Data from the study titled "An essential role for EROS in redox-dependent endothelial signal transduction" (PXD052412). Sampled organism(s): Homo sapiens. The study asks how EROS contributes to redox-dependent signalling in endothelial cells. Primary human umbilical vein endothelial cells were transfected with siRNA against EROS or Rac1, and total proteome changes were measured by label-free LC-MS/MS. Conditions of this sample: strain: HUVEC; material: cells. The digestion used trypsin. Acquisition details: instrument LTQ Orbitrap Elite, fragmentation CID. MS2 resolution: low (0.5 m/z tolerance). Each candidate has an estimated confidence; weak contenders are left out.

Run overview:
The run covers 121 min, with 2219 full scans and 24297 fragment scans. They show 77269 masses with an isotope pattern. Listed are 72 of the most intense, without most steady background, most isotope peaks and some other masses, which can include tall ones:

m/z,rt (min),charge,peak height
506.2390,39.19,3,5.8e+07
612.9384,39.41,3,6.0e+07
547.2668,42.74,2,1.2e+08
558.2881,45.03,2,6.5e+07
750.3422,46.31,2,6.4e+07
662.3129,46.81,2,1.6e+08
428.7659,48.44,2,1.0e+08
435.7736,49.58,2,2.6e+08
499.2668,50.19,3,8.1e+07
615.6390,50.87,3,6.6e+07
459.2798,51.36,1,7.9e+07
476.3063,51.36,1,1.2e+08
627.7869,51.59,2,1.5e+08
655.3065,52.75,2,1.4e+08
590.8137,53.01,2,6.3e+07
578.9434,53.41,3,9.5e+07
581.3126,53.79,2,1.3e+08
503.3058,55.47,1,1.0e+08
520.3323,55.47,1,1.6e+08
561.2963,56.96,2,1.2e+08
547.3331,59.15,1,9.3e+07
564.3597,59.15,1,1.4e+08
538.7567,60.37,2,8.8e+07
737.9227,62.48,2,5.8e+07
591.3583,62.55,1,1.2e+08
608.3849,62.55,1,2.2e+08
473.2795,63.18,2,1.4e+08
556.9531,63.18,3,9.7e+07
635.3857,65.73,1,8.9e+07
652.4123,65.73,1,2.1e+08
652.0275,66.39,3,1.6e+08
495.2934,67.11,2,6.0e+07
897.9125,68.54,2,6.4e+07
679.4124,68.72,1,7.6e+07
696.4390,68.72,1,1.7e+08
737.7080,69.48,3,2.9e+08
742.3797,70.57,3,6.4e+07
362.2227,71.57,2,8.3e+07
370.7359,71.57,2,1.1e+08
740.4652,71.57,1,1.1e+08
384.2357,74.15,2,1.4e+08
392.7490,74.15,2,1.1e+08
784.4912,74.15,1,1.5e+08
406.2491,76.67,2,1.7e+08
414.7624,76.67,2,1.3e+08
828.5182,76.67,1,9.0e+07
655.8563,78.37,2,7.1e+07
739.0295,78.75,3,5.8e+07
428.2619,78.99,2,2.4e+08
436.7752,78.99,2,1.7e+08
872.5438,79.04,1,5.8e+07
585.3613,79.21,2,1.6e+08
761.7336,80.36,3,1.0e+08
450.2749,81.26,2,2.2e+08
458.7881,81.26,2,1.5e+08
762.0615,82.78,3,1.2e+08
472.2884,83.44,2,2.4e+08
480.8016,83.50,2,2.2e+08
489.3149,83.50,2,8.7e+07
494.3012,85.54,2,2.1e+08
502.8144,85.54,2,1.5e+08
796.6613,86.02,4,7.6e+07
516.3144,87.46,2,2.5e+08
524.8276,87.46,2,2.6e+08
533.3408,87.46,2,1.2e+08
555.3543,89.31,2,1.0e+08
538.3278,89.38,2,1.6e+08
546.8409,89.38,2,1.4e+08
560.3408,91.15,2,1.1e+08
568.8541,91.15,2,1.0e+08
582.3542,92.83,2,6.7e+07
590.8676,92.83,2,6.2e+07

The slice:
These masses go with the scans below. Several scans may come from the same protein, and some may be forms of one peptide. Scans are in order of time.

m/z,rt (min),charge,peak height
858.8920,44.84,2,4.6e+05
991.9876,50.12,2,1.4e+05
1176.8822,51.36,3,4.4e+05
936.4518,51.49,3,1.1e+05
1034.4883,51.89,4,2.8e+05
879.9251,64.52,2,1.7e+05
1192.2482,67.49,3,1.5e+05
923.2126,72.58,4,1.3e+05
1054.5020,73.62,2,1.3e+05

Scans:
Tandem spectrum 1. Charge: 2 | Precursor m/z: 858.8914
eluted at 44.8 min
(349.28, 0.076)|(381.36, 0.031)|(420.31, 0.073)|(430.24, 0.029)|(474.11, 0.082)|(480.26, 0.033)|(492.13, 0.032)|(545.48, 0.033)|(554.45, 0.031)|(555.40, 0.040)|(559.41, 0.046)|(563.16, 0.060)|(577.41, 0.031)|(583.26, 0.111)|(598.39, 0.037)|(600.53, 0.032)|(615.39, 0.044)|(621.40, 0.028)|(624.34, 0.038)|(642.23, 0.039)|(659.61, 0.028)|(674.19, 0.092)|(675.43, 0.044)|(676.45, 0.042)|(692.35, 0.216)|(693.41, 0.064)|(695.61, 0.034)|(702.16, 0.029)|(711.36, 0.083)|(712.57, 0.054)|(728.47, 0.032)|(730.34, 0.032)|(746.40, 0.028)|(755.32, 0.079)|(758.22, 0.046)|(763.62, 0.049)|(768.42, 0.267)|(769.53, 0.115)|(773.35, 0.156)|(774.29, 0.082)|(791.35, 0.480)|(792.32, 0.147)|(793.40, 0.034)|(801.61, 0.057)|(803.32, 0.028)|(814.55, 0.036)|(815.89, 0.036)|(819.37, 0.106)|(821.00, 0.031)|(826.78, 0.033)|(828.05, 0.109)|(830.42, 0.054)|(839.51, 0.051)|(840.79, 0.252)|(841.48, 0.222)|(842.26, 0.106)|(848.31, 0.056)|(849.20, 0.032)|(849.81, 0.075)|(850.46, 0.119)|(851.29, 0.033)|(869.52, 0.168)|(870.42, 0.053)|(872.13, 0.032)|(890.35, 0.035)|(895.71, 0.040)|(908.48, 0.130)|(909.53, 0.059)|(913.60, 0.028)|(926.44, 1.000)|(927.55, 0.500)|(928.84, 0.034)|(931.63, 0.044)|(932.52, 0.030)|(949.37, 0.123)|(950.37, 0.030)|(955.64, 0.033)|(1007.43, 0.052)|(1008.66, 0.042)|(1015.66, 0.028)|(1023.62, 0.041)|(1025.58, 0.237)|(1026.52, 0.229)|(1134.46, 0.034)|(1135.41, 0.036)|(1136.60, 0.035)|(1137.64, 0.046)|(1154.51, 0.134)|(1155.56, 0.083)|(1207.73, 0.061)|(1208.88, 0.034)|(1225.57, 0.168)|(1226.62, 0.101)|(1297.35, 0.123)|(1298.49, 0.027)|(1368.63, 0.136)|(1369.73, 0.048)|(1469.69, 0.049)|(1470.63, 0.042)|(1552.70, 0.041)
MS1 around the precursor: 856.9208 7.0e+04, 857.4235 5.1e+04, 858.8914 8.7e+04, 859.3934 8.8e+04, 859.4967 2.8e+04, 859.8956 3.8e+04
Possible sequences: {"DSMSAAEVGTGQYATTK": "confident"}
From: a variant or close relative of Band 4.1-like protein 3 (EPB41L3, Q9Y2J2)
Labelled peaks:
| m/z | ion |
|---|---|
| 349.28 | y3+ |
| 420.31 | y4+ |
| 474.11 | b5-H2O+ |
| 492.13 | b5+ |
| 563.16 | b6+ |
| 583.26 | y5+ |
| 674.19 | b7-H2O+ |
| 692.35 | b7+ or y14++ |
| 711.36 | y6+ |
| 768.42 | y7+ |
| 769.53 | y7+ iso1 |
| 773.35 | b8-H2O+ |
| 774.29 | b8-H2O+ iso1 |
| 791.35 | b8+ |
| 792.32 | b8+ iso1 |
| 830.42 | b9-H2O+ |
| 848.31 | b9+ |
| 849.20 | b9+ iso1 |
| 869.52 | y8+ |
| 870.42 | y8+ iso1 |
| 908.48 | y9-H2O+ |
| 926.44 | y9+ |
| 927.55 | y9+ iso1 |
| 949.37 | b10+ |
| 950.37 | b10+ iso1 |
| 1007.43 | y10-H2O+ |
| 1025.58 | y10+ |
| 1134.46 | b12+ |
| 1137.64 | y11-NH3+ |
| 1154.51 | y11+ |
| 1155.56 | y11+ iso1 |
| 1225.57 | y12+ |
| 1226.62 | y12+ iso1 |
| 1368.63 | b14+ |
| 1369.73 | b14+ iso1 |
| 1469.69 | b15+ |
| 1470.63 | b15+ iso1 |
| 1552.70 | b16-H2O+ |

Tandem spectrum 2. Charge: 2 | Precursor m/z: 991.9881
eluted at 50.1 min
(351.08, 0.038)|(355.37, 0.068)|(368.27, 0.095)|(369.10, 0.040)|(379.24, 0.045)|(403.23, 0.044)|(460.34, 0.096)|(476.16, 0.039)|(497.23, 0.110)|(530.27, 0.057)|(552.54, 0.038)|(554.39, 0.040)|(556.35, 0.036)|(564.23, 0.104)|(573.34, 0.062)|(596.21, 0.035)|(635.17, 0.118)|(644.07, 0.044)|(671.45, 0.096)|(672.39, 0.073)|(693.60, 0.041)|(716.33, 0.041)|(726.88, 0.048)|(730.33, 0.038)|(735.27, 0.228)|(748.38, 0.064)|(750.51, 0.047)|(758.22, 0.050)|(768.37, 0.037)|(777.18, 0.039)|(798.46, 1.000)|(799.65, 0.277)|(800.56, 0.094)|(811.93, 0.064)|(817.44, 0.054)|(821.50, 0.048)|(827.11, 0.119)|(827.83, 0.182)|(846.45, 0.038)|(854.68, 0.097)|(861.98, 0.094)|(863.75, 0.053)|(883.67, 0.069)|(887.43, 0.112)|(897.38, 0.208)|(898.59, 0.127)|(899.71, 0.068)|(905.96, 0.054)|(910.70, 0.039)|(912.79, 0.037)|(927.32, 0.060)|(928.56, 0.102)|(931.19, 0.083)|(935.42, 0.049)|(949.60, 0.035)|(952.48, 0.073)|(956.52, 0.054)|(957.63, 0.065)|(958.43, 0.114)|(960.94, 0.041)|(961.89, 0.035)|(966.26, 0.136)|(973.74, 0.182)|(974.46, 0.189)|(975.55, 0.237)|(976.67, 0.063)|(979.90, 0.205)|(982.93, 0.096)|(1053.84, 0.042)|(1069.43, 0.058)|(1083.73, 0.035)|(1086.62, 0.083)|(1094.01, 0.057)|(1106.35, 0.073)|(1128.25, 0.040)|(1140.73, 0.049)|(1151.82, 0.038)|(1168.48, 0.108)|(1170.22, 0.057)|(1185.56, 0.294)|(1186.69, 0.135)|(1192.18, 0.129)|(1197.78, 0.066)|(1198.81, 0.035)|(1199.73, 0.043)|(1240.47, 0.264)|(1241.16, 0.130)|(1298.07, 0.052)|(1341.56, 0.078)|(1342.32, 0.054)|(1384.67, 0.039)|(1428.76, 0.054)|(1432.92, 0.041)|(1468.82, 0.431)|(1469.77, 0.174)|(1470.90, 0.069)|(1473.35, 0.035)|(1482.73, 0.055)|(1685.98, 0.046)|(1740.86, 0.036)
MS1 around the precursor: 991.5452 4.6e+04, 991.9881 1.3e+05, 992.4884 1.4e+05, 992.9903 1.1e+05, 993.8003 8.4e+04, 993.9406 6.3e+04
Possible sequences: {"EQQEPSSGGSVVPTVQEPK": "confident"}
From: Protein disulfide-isomerase TMX3 (TMX3, Q96JJ7)
Labelled peaks:
| m/z | ion |
|---|---|
| 368.27 | b3-H2O+ |
| 497.23 | b4-H2O+ |
| 671.45 | a6+ |
| 735.27 | y15++ |
| 758.22 | a7+ |
| 768.37 | b7-H2O+ |
| 798.46 | y7+ |
| 854.68 | y17-H2O++ |
| 897.38 | y8+ |
| 982.93 | precursor-H2O++ |
| 1069.43 | b11-NH3+ |
| 1083.73 | y10+ |
| 1086.62 | b11+ |
| 1140.73 | y11+ |
| 1168.48 | b12-NH3+ |
| 1185.56 | b12+ |
| 1186.69 | b12+ iso1 |
| 1197.78 | y12+ |
| 1198.81 | y12+ iso1 |
| 1468.82 | y15+ |
| 1469.77 | y15+ iso1 |
| 1482.73 | b15+ |

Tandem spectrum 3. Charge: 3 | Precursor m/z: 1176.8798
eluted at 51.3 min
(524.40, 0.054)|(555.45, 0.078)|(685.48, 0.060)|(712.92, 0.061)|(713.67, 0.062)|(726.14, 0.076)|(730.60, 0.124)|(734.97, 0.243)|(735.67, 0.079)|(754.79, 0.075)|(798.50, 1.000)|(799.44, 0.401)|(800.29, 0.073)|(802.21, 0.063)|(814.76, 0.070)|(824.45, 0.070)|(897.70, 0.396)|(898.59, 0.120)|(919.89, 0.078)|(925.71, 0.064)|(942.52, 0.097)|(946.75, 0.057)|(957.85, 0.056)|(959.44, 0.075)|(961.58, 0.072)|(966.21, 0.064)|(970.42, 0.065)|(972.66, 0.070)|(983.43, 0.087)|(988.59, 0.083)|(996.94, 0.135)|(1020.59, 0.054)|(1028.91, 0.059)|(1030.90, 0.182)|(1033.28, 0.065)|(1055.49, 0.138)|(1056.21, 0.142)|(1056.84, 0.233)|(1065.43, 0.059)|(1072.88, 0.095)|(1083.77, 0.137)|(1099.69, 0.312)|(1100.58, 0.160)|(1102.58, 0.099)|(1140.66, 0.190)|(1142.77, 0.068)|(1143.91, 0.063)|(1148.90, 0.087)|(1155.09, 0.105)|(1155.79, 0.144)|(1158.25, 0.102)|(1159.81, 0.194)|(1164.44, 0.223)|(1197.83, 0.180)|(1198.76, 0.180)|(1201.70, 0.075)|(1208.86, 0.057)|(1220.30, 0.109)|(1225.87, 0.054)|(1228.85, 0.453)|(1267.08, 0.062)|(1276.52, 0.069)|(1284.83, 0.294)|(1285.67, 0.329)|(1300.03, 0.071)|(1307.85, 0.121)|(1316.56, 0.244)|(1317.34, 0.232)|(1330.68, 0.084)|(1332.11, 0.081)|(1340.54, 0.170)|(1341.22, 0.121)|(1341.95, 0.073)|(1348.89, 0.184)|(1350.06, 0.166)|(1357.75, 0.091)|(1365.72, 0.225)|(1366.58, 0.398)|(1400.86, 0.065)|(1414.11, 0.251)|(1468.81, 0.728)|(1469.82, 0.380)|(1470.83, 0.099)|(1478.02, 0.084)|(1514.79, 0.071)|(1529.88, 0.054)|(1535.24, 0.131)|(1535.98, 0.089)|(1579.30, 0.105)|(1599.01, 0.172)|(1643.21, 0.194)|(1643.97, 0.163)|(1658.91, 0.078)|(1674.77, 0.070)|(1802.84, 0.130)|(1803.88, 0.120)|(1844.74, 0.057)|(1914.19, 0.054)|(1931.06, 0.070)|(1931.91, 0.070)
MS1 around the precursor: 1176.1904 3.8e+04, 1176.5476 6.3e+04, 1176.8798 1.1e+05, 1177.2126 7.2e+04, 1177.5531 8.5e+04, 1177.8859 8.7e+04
Possible sequences: {"SENENQEQIEESKEQQ[+0.9840]EPSSGGSVVPTVQEPK": "tentative", "SENENQEQIEESKEQ[+0.9840]QEPSSGGSVVPTVQEPK": "tentative"}
Localization is not certain.
From: Protein disulfide-isomerase TMX3 (TMX3, Q96JJ7)
Labelled peaks for the first candidate:
| m/z | ion |
|---|---|
| 685.48 | b6-NH3+ |
| 734.97 | y15++ |
| 798.50 | y7+ |
| 799.44 | y7+ iso1 |
| 897.70 | y8+ |
| 898.59 | y8+ iso1 |
| 942.52 | b8-NH3+ |
| 959.44 | b8+ |
| 1030.90 | b17++ |
| 1055.49 | b9-NH3+ |
| 1056.84 | y20++ |
| 1083.77 | y10+ |
| 1140.66 | y11+ |
| 1155.79 | y22-H2O++ |
| 1197.83 | y12+ |
| 1201.70 | b10+ |
| 1220.30 | y23-H2O++ |
| 1228.85 | y23++ |
| 1267.08 | b23++ |
| 1284.83 | y13+ |
| 1285.67 | y24++ |
| 1307.85 | b24-H2O++ |
| 1316.56 | b24++ |
| 1330.68 | b11+ |
| 1366.58 | b25++ |
| 1468.81 | y15+ |
| 1469.82 | y15+ iso1 |
| 1514.79 | b28++ |
| 1535.24 | y28++ |
| 1643.21 | b30++ |
| 1674.77 | b14+ |
| 1802.84 | b15+ |
| 1803.88 | b15+ iso1 |

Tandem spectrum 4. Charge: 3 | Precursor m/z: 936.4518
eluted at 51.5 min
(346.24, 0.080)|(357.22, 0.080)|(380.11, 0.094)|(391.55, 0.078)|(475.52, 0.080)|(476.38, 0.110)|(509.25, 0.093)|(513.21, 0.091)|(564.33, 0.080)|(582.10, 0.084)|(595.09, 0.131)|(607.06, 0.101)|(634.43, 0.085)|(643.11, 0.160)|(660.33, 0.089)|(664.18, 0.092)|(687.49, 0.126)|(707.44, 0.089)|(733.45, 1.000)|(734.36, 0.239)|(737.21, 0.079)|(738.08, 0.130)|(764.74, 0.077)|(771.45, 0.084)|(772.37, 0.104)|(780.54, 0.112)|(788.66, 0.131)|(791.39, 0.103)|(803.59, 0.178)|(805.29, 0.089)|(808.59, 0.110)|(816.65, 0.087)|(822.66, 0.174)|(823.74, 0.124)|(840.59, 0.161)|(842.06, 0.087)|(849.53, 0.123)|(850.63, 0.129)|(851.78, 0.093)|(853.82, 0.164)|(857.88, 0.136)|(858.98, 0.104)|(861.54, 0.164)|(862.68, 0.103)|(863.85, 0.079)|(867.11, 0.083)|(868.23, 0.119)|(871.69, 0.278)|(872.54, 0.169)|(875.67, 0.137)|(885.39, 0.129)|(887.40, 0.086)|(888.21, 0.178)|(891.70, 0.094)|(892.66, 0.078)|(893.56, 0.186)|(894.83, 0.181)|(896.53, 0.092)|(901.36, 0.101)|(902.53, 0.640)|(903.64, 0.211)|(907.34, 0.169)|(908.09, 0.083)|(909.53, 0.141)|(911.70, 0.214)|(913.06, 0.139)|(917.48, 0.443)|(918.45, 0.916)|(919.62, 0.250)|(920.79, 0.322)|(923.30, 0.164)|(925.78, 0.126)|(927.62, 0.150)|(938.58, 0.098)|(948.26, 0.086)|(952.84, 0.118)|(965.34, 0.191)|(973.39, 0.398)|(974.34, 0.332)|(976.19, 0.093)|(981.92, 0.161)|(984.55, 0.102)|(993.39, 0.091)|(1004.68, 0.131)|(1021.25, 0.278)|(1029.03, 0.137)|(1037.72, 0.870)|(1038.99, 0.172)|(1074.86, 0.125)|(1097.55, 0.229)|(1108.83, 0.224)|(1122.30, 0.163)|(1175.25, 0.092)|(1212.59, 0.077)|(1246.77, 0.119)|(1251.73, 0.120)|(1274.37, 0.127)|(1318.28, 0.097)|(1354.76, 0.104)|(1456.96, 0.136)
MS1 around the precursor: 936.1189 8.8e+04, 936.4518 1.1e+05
Possible sequences: {"RVVHASGDASYSAGDSGDAAAQPAFTGIK as its M+1 isotope": "fairly confident"}
From: Band 4.1-like protein 3 (EPB41L3, Q9Y2J2)
Labelled peaks:
| m/z | ion |
|---|---|
| 707.44 | b7+ |
| 733.45 | y7+ |
| 734.36 | y7+ iso1 |
| 737.21 | b15++ |
| 861.54 | y8+ |
| 862.68 | y8+ iso1 |
| 867.11 | b18++ |
| 893.56 | b9+ |
| 902.53 | b19++ |
| 973.39 | b21++ |
| 993.39 | y21++ |
| 1037.72 | b22++ |
| 1074.86 | y11+ |
| 1212.59 | b12-H2O+ |
| 1246.77 | y13+ |
| 1274.37 | b27++ |

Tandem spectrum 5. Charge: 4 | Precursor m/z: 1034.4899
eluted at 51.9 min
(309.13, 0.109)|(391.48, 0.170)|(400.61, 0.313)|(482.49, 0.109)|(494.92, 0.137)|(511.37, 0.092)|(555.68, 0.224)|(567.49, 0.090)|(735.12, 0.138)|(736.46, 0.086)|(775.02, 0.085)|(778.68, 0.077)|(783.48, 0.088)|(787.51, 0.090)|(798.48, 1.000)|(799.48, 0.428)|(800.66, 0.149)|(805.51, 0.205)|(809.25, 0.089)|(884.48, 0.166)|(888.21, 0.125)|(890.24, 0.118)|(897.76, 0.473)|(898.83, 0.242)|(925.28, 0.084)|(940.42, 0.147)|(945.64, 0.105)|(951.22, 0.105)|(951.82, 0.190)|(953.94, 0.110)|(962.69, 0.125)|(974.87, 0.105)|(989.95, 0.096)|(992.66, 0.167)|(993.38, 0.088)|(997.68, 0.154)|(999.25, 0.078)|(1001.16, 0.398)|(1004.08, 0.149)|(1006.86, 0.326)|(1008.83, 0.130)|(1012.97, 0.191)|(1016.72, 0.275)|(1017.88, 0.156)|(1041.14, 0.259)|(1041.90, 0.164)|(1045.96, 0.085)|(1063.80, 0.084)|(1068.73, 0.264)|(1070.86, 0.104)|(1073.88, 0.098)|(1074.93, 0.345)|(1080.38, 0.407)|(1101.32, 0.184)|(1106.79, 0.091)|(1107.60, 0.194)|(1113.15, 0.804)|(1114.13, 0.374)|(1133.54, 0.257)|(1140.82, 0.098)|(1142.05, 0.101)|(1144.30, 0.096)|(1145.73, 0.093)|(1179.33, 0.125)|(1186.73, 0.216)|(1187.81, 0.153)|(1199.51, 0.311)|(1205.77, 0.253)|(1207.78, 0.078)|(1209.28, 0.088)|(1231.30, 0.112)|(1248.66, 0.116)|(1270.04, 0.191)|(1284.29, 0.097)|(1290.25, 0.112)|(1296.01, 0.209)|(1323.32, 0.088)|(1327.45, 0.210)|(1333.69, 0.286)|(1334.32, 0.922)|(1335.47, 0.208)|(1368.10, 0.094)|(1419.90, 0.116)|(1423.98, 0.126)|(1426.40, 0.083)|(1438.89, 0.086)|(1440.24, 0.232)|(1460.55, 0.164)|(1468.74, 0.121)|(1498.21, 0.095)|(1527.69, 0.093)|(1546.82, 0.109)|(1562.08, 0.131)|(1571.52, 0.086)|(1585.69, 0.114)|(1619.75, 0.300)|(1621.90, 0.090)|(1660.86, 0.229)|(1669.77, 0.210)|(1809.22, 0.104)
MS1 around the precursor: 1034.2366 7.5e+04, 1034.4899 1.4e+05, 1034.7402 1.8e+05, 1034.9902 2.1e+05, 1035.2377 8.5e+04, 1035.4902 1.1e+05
Possible sequences: {"YEVSKSENEN[+0.9840]QEQIEESKEQQEPSSGGSVVPTVQEPK": "doubtful", "YEVSKSEN[+0.9840]ENQEQIEESKEQQEPSSGGSVVPTVQEPK": "doubtful", "YEVSKSENENQ[+0.9840]EQIEESKEQQEPSSGGSVVPTVQEPK": "doubtful", "YEVSKSENENQEQ[+0.9840]IEESKEQQEPSSGGSVVPTVQEPK": "doubtful"}
Localization is not certain.
From: Protein disulfide-isomerase TMX3 (TMX3, Q96JJ7), if the peptide is right
Labelled peaks for the first candidate:
| m/z | ion |
|---|---|
| 735.12 | y15++ |
| 798.48 | y7+ |
| 799.48 | y7+ iso1 |
| 897.76 | y8+ |
| 898.83 | y8+ iso1 |
| 999.25 | b26+++ |
| 1012.97 | b17++ |
| 1080.38 | b29+++ |
| 1113.15 | b30+++ |
| 1140.82 | y11+ |
| 1145.73 | b31+++ |
| 1205.77 | b20++ |
| 1270.04 | b21++ |
| 1334.32 | b22++ |
| 1426.40 | b24++ |
| 1468.74 | y15+ |
| 1498.21 | b26++ |
| 1619.75 | b29++ |

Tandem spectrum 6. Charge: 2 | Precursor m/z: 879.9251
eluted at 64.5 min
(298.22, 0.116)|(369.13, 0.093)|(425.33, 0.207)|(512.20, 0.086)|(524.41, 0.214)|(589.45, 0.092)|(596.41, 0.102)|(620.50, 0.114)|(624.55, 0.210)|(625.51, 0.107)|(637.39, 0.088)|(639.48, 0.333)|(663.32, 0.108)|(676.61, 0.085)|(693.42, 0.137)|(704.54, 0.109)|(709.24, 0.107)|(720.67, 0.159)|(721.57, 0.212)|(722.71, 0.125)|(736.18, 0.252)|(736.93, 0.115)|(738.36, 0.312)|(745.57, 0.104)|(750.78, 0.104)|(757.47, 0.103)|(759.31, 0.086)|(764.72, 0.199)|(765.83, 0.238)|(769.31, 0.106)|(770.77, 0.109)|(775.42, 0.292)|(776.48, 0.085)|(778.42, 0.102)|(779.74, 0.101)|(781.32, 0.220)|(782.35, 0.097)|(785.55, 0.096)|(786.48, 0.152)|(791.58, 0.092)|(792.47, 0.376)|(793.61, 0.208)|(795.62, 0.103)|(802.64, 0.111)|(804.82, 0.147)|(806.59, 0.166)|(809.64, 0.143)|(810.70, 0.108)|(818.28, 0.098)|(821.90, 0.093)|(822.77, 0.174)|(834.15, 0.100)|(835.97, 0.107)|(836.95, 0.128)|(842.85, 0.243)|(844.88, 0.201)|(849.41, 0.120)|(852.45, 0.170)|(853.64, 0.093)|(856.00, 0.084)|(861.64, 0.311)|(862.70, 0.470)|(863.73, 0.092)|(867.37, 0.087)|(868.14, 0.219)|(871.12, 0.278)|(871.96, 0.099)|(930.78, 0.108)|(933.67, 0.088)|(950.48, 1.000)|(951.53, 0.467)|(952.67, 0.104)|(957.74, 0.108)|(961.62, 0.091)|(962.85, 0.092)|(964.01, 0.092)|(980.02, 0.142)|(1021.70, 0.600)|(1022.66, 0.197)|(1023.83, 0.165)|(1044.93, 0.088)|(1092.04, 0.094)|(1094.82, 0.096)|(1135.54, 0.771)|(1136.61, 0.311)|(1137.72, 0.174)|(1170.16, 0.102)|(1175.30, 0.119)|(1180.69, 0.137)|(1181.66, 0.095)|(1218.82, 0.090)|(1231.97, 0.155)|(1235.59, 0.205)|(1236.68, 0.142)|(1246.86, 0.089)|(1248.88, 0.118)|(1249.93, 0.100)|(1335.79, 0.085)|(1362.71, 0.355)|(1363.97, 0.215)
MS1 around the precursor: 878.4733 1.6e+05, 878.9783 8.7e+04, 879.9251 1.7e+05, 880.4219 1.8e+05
Possible sequences: {"APEVNLNAPDVDVHGPD": "fairly confident"}
From: Neuroblast differentiation-associated protein AHNAK (AHNAK, Q09666)
Labelled peaks:
| m/z | ion |
|---|---|
| 298.22 | b3+ |
| 425.33 | y4+ |
| 524.41 | y5+ |
| 596.41 | a6+ |
| 624.55 | b6+ |
| 625.51 | b6+ iso1 |
| 639.48 | y6+ |
| 721.57 | b7-NH3+ |
| 722.71 | b7-NH3+ iso1 |
| 738.36 | y7+ or b7+ |
| 791.58 | b8-H2O+ |
| 792.47 | b8-NH3+ |
| 793.61 | b8-NH3+ iso1 |
| 809.64 | b8+ |
| 871.12 | precursor-H2O++ |
| 950.48 | y9+ |
| 951.53 | y9+ iso1 |
| 1021.70 | y10+ |
| 1022.66 | y10+ iso1 |
| 1135.54 | y11+ |
| 1136.61 | y11+ iso1 |
| 1235.59 | b12+ |
| 1236.68 | b12+ iso1 |
| 1248.88 | y12+ |
| 1249.93 | y12+ iso1 |
| 1362.71 | y13+ |

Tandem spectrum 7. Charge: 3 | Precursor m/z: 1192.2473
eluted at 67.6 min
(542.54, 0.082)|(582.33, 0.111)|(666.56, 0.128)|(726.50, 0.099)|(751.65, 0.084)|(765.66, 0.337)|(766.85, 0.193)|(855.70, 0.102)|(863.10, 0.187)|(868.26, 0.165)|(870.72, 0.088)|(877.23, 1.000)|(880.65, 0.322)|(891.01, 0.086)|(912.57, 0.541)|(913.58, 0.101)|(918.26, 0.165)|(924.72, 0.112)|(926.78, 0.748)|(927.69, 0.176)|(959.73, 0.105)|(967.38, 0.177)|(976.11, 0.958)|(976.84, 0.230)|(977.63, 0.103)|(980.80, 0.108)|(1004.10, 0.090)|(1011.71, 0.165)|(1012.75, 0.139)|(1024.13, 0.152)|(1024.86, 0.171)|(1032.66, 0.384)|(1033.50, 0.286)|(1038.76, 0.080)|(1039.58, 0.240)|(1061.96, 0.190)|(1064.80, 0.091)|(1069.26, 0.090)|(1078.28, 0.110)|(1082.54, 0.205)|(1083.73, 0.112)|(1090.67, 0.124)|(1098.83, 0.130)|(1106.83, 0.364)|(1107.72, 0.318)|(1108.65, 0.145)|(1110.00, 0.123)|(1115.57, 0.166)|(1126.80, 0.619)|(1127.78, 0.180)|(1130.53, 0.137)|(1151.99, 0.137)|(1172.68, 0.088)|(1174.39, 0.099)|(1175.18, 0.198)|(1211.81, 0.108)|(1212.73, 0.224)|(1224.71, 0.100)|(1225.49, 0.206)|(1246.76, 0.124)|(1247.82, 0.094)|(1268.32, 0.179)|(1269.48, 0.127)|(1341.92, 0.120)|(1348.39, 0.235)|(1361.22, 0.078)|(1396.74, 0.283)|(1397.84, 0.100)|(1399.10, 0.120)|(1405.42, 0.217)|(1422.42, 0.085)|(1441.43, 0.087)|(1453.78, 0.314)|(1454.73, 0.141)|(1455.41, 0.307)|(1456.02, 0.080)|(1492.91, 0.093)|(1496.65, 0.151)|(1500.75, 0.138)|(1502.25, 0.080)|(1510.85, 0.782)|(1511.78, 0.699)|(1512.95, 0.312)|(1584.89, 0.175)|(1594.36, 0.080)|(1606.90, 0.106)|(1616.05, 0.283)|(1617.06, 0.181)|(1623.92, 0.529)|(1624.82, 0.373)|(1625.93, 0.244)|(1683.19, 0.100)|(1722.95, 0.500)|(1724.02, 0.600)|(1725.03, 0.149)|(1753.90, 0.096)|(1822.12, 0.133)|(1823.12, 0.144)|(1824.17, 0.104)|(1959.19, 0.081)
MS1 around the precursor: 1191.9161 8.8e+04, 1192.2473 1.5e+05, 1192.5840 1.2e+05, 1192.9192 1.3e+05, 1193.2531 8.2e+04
Possible sequences: {"TERPVNSAALSPNYDHVVLGGGQEAMDVTTTSTR as its M+1 isotope": "fairly confident"}
From: Eukaryotic translation initiation factor 3 subunit I (EIF3I, Q13347)
Labelled peaks:
| m/z | ion |
|---|---|
| 666.56 | y6+ |
| 765.66 | y7+ |
| 766.85 | y7+ iso1 |
| 855.70 | b8+ |
| 877.23 | b16++ |
| 880.65 | y8+ |
| 926.78 | b17++ or b9+ |
| 967.38 | b18-H2O++ |
| 976.11 | b18++ |
| 1011.71 | y9+ |
| 1032.66 | b19++ |
| 1039.58 | b10+ |
| 1082.54 | y10+ |
| 1083.73 | y10+ iso1 |
| 1115.57 | y32+++ |
| 1126.80 | b11+ |
| 1127.78 | b11+ iso1 |
| 1211.81 | y11+ |
| 1224.71 | y23++ |
| 1246.76 | b24++ |
| 1268.32 | y24++ |
| 1396.74 | y13+ |
| 1397.84 | y13+ iso1 |
| 1405.42 | b27++ |
| 1453.78 | y14+ |
| 1454.73 | y14+ iso1 |
| 1492.91 | y15-H2O+ |
| 1496.65 | y29++ or b29-H2O++ |
| 1500.75 | b14+ |
| 1510.85 | y15+ |
| 1511.78 | y15+ iso1 |
| 1594.36 | y31++ |
| 1616.05 | b15+ |
| 1617.06 | b15+ iso1 |
| 1623.92 | y16+ |
| 1624.82 | y16+ iso1 |
| 1722.95 | y17+ |
| 1724.02 | y17+ iso1 |
| 1822.12 | y18+ |
| 1823.12 | y18+ iso1 |
| 1959.19 | y19+ |

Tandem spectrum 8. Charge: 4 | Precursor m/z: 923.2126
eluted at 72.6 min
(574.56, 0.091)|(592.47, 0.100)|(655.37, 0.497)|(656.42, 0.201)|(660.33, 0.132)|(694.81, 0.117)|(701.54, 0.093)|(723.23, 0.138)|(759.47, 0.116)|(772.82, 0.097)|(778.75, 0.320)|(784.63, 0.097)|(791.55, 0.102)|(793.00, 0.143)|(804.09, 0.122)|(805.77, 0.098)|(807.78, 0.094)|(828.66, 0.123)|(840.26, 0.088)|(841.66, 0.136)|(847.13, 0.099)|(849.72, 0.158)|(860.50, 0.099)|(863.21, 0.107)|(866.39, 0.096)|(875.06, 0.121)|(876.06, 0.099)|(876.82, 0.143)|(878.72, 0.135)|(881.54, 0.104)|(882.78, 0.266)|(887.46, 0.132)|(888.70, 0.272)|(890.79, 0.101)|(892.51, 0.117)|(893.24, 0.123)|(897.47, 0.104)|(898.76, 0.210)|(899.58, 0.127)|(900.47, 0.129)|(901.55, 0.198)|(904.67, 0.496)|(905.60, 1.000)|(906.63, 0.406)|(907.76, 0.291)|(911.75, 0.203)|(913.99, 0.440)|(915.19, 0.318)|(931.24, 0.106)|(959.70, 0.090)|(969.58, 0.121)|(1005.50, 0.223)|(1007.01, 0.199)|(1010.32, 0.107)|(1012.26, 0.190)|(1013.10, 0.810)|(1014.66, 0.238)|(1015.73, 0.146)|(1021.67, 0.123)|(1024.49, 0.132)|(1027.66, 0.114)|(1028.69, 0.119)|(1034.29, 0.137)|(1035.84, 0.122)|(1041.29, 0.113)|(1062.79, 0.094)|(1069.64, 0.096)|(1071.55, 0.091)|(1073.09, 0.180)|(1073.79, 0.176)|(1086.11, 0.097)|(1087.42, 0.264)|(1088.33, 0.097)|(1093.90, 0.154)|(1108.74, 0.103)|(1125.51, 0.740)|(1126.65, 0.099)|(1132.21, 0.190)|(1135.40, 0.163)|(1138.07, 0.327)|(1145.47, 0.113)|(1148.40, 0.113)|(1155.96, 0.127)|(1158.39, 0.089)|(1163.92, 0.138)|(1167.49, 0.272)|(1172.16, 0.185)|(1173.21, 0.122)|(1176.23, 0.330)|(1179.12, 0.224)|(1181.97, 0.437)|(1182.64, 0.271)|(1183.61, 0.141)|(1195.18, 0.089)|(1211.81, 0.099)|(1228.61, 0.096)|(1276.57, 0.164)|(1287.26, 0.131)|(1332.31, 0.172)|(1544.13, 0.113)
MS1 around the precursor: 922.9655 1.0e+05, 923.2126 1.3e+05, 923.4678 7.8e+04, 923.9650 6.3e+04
Possible sequences: {"RKPPVPLDWAEVQSQGEETNASDQQN[+0.9840]EPQLGLK": "doubtful", "RKPPVPLDWAEVQSQGEETNASDQQNEPQLGLK as its M+1 isotope": "doubtful", "R[+0.9840]KPPVPLDWAEVQSQGEETNASDQQNEPQLGLK": "doubtful"}
From: SUMO-activating enzyme subunit 2 (UBA2, Q9UBT2), if the peptide is right
Labelled peaks for the first candidate:
| m/z | ion |
|---|---|
| 655.37 | y6+ |
| 656.42 | y6+ iso1 |
| 778.75 | b21+++ |
| 784.63 | y7+ |
| 959.70 | b17++ |
| 1027.66 | y9+ |
| 1125.51 | b30+++ |
| 1181.97 | b32+++ |
| 1332.31 | b24++ |

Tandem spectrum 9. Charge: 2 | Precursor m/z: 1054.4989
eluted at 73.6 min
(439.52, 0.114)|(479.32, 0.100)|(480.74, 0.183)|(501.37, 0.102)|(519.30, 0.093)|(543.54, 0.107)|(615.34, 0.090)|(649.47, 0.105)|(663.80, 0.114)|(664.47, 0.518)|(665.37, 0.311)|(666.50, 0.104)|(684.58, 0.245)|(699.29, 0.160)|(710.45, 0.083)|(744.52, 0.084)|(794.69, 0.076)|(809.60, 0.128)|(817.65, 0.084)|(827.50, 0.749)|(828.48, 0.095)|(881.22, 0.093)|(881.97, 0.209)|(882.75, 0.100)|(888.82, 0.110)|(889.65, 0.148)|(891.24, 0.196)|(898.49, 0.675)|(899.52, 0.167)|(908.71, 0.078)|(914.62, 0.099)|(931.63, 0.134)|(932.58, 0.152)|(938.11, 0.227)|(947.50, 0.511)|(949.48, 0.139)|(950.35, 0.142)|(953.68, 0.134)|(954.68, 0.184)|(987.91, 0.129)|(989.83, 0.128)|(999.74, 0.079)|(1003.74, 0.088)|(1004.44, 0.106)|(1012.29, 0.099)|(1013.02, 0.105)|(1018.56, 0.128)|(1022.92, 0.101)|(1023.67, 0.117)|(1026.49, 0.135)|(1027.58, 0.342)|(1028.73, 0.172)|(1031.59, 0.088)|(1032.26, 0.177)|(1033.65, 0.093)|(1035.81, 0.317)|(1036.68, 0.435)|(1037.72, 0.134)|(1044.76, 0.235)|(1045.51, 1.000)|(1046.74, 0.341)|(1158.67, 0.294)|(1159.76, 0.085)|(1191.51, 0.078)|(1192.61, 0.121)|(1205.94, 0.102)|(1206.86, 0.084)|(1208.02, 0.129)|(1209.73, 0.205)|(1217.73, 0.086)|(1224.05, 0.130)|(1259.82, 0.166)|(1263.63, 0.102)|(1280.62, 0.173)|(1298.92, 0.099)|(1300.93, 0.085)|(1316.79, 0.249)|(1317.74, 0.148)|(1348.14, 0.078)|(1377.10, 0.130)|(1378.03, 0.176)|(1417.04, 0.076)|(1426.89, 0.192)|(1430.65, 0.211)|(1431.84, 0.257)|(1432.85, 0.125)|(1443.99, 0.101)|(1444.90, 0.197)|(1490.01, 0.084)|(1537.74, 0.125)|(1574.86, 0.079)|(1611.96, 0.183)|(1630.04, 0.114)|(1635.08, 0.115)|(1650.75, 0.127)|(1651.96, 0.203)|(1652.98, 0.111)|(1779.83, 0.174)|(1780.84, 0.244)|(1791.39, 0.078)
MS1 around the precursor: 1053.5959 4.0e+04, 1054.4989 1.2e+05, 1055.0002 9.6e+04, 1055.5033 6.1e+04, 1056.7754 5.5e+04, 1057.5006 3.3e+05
Possible sequences: {"DVLEGYNGTIFAYGQTSSGK as its M+1 isotope": "leaning", "DVLEGYN[+0.9840]GTIFAYGQTSSGK": "doubtful"}
From: Kinesin-1 heavy chain (KIF5B, P33176) (or a close relative)
Labelled peaks for the first candidate:
| m/z | ion |
|---|---|
| 479.32 | y5+ |
| 649.47 | a6+ |
| 664.47 | y7+ |
| 827.50 | y8+ |
| 828.48 | y8+ iso1 |
| 898.49 | y9+ |
| 899.52 | y9+ iso1 |
| 931.63 | b9-H2O+ |
| 932.58 | b9-NH3+ |
| 949.48 | b9+ |
| 1158.67 | y11+ |
| 1159.76 | y11+ iso1 |
| 1191.51 | b11-H2O+ |
| 1192.61 | b11-NH3+ |
| 1209.73 | b11+ |
| 1259.82 | y12+ |
| 1263.63 | b12-NH3+ |
| 1280.62 | b12+ |
| 1316.79 | y13+ |
| 1317.74 | y13+ iso1 |
| 1430.65 | y14+ |
| 1650.75 | y16+ |
| 1779.83 | y17+ |

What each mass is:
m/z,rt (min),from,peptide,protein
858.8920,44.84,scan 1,DSMSAAEVGTGQYATTK,a variant or close relative of EPB41L3
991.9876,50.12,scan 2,EQQEPSSGGSVVPTVQEPK,TMX3
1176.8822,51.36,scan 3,SENENQEQIEESKEQQ[+0.9840]EPSSGGSVVPTVQEPK (site uncertain),TMX3
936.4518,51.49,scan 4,RVVHASGDASYSAGDSGDAAAQPAFTGIK as its M+1 isotope,EPB41L3
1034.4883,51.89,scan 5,YEVSKSENEN[+0.9840]QEQIEESKEQQEPSSGGSVVPTVQEPK (only a guess),"TMX3, if the peptide is right"
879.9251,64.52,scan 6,APEVNLNAPDVDVHGPD,AHNAK
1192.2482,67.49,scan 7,TERPVNSAALSPNYDHVVLGGGQEAMDVTTTSTR as its M+1 isotope,EIF3I
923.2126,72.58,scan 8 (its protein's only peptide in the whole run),RKPPVPLDWAEVQSQGEETNASDQQN[+0.9840]EPQLGLK (only a guess),"UBA2, if the peptide is right (rests on one peptide)"
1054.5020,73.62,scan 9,DVLEGYNGTIFAYGQTSSGK as its M+1 isotope (modification uncertain),KIF5B (or a close relative)

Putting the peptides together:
- Scans 1 and 4: 2 peptides of Band 4.1-like protein 3 (EPB41L3, Q9Y2J2) or of its close relatives.
- Scans 2 and 3: 2 peptides of Protein disulfide-isomerase TMX3 (TMX3, Q96JJ7). These scans cover residues 415-446 of its 454 residues. Scan 5 may belong here too.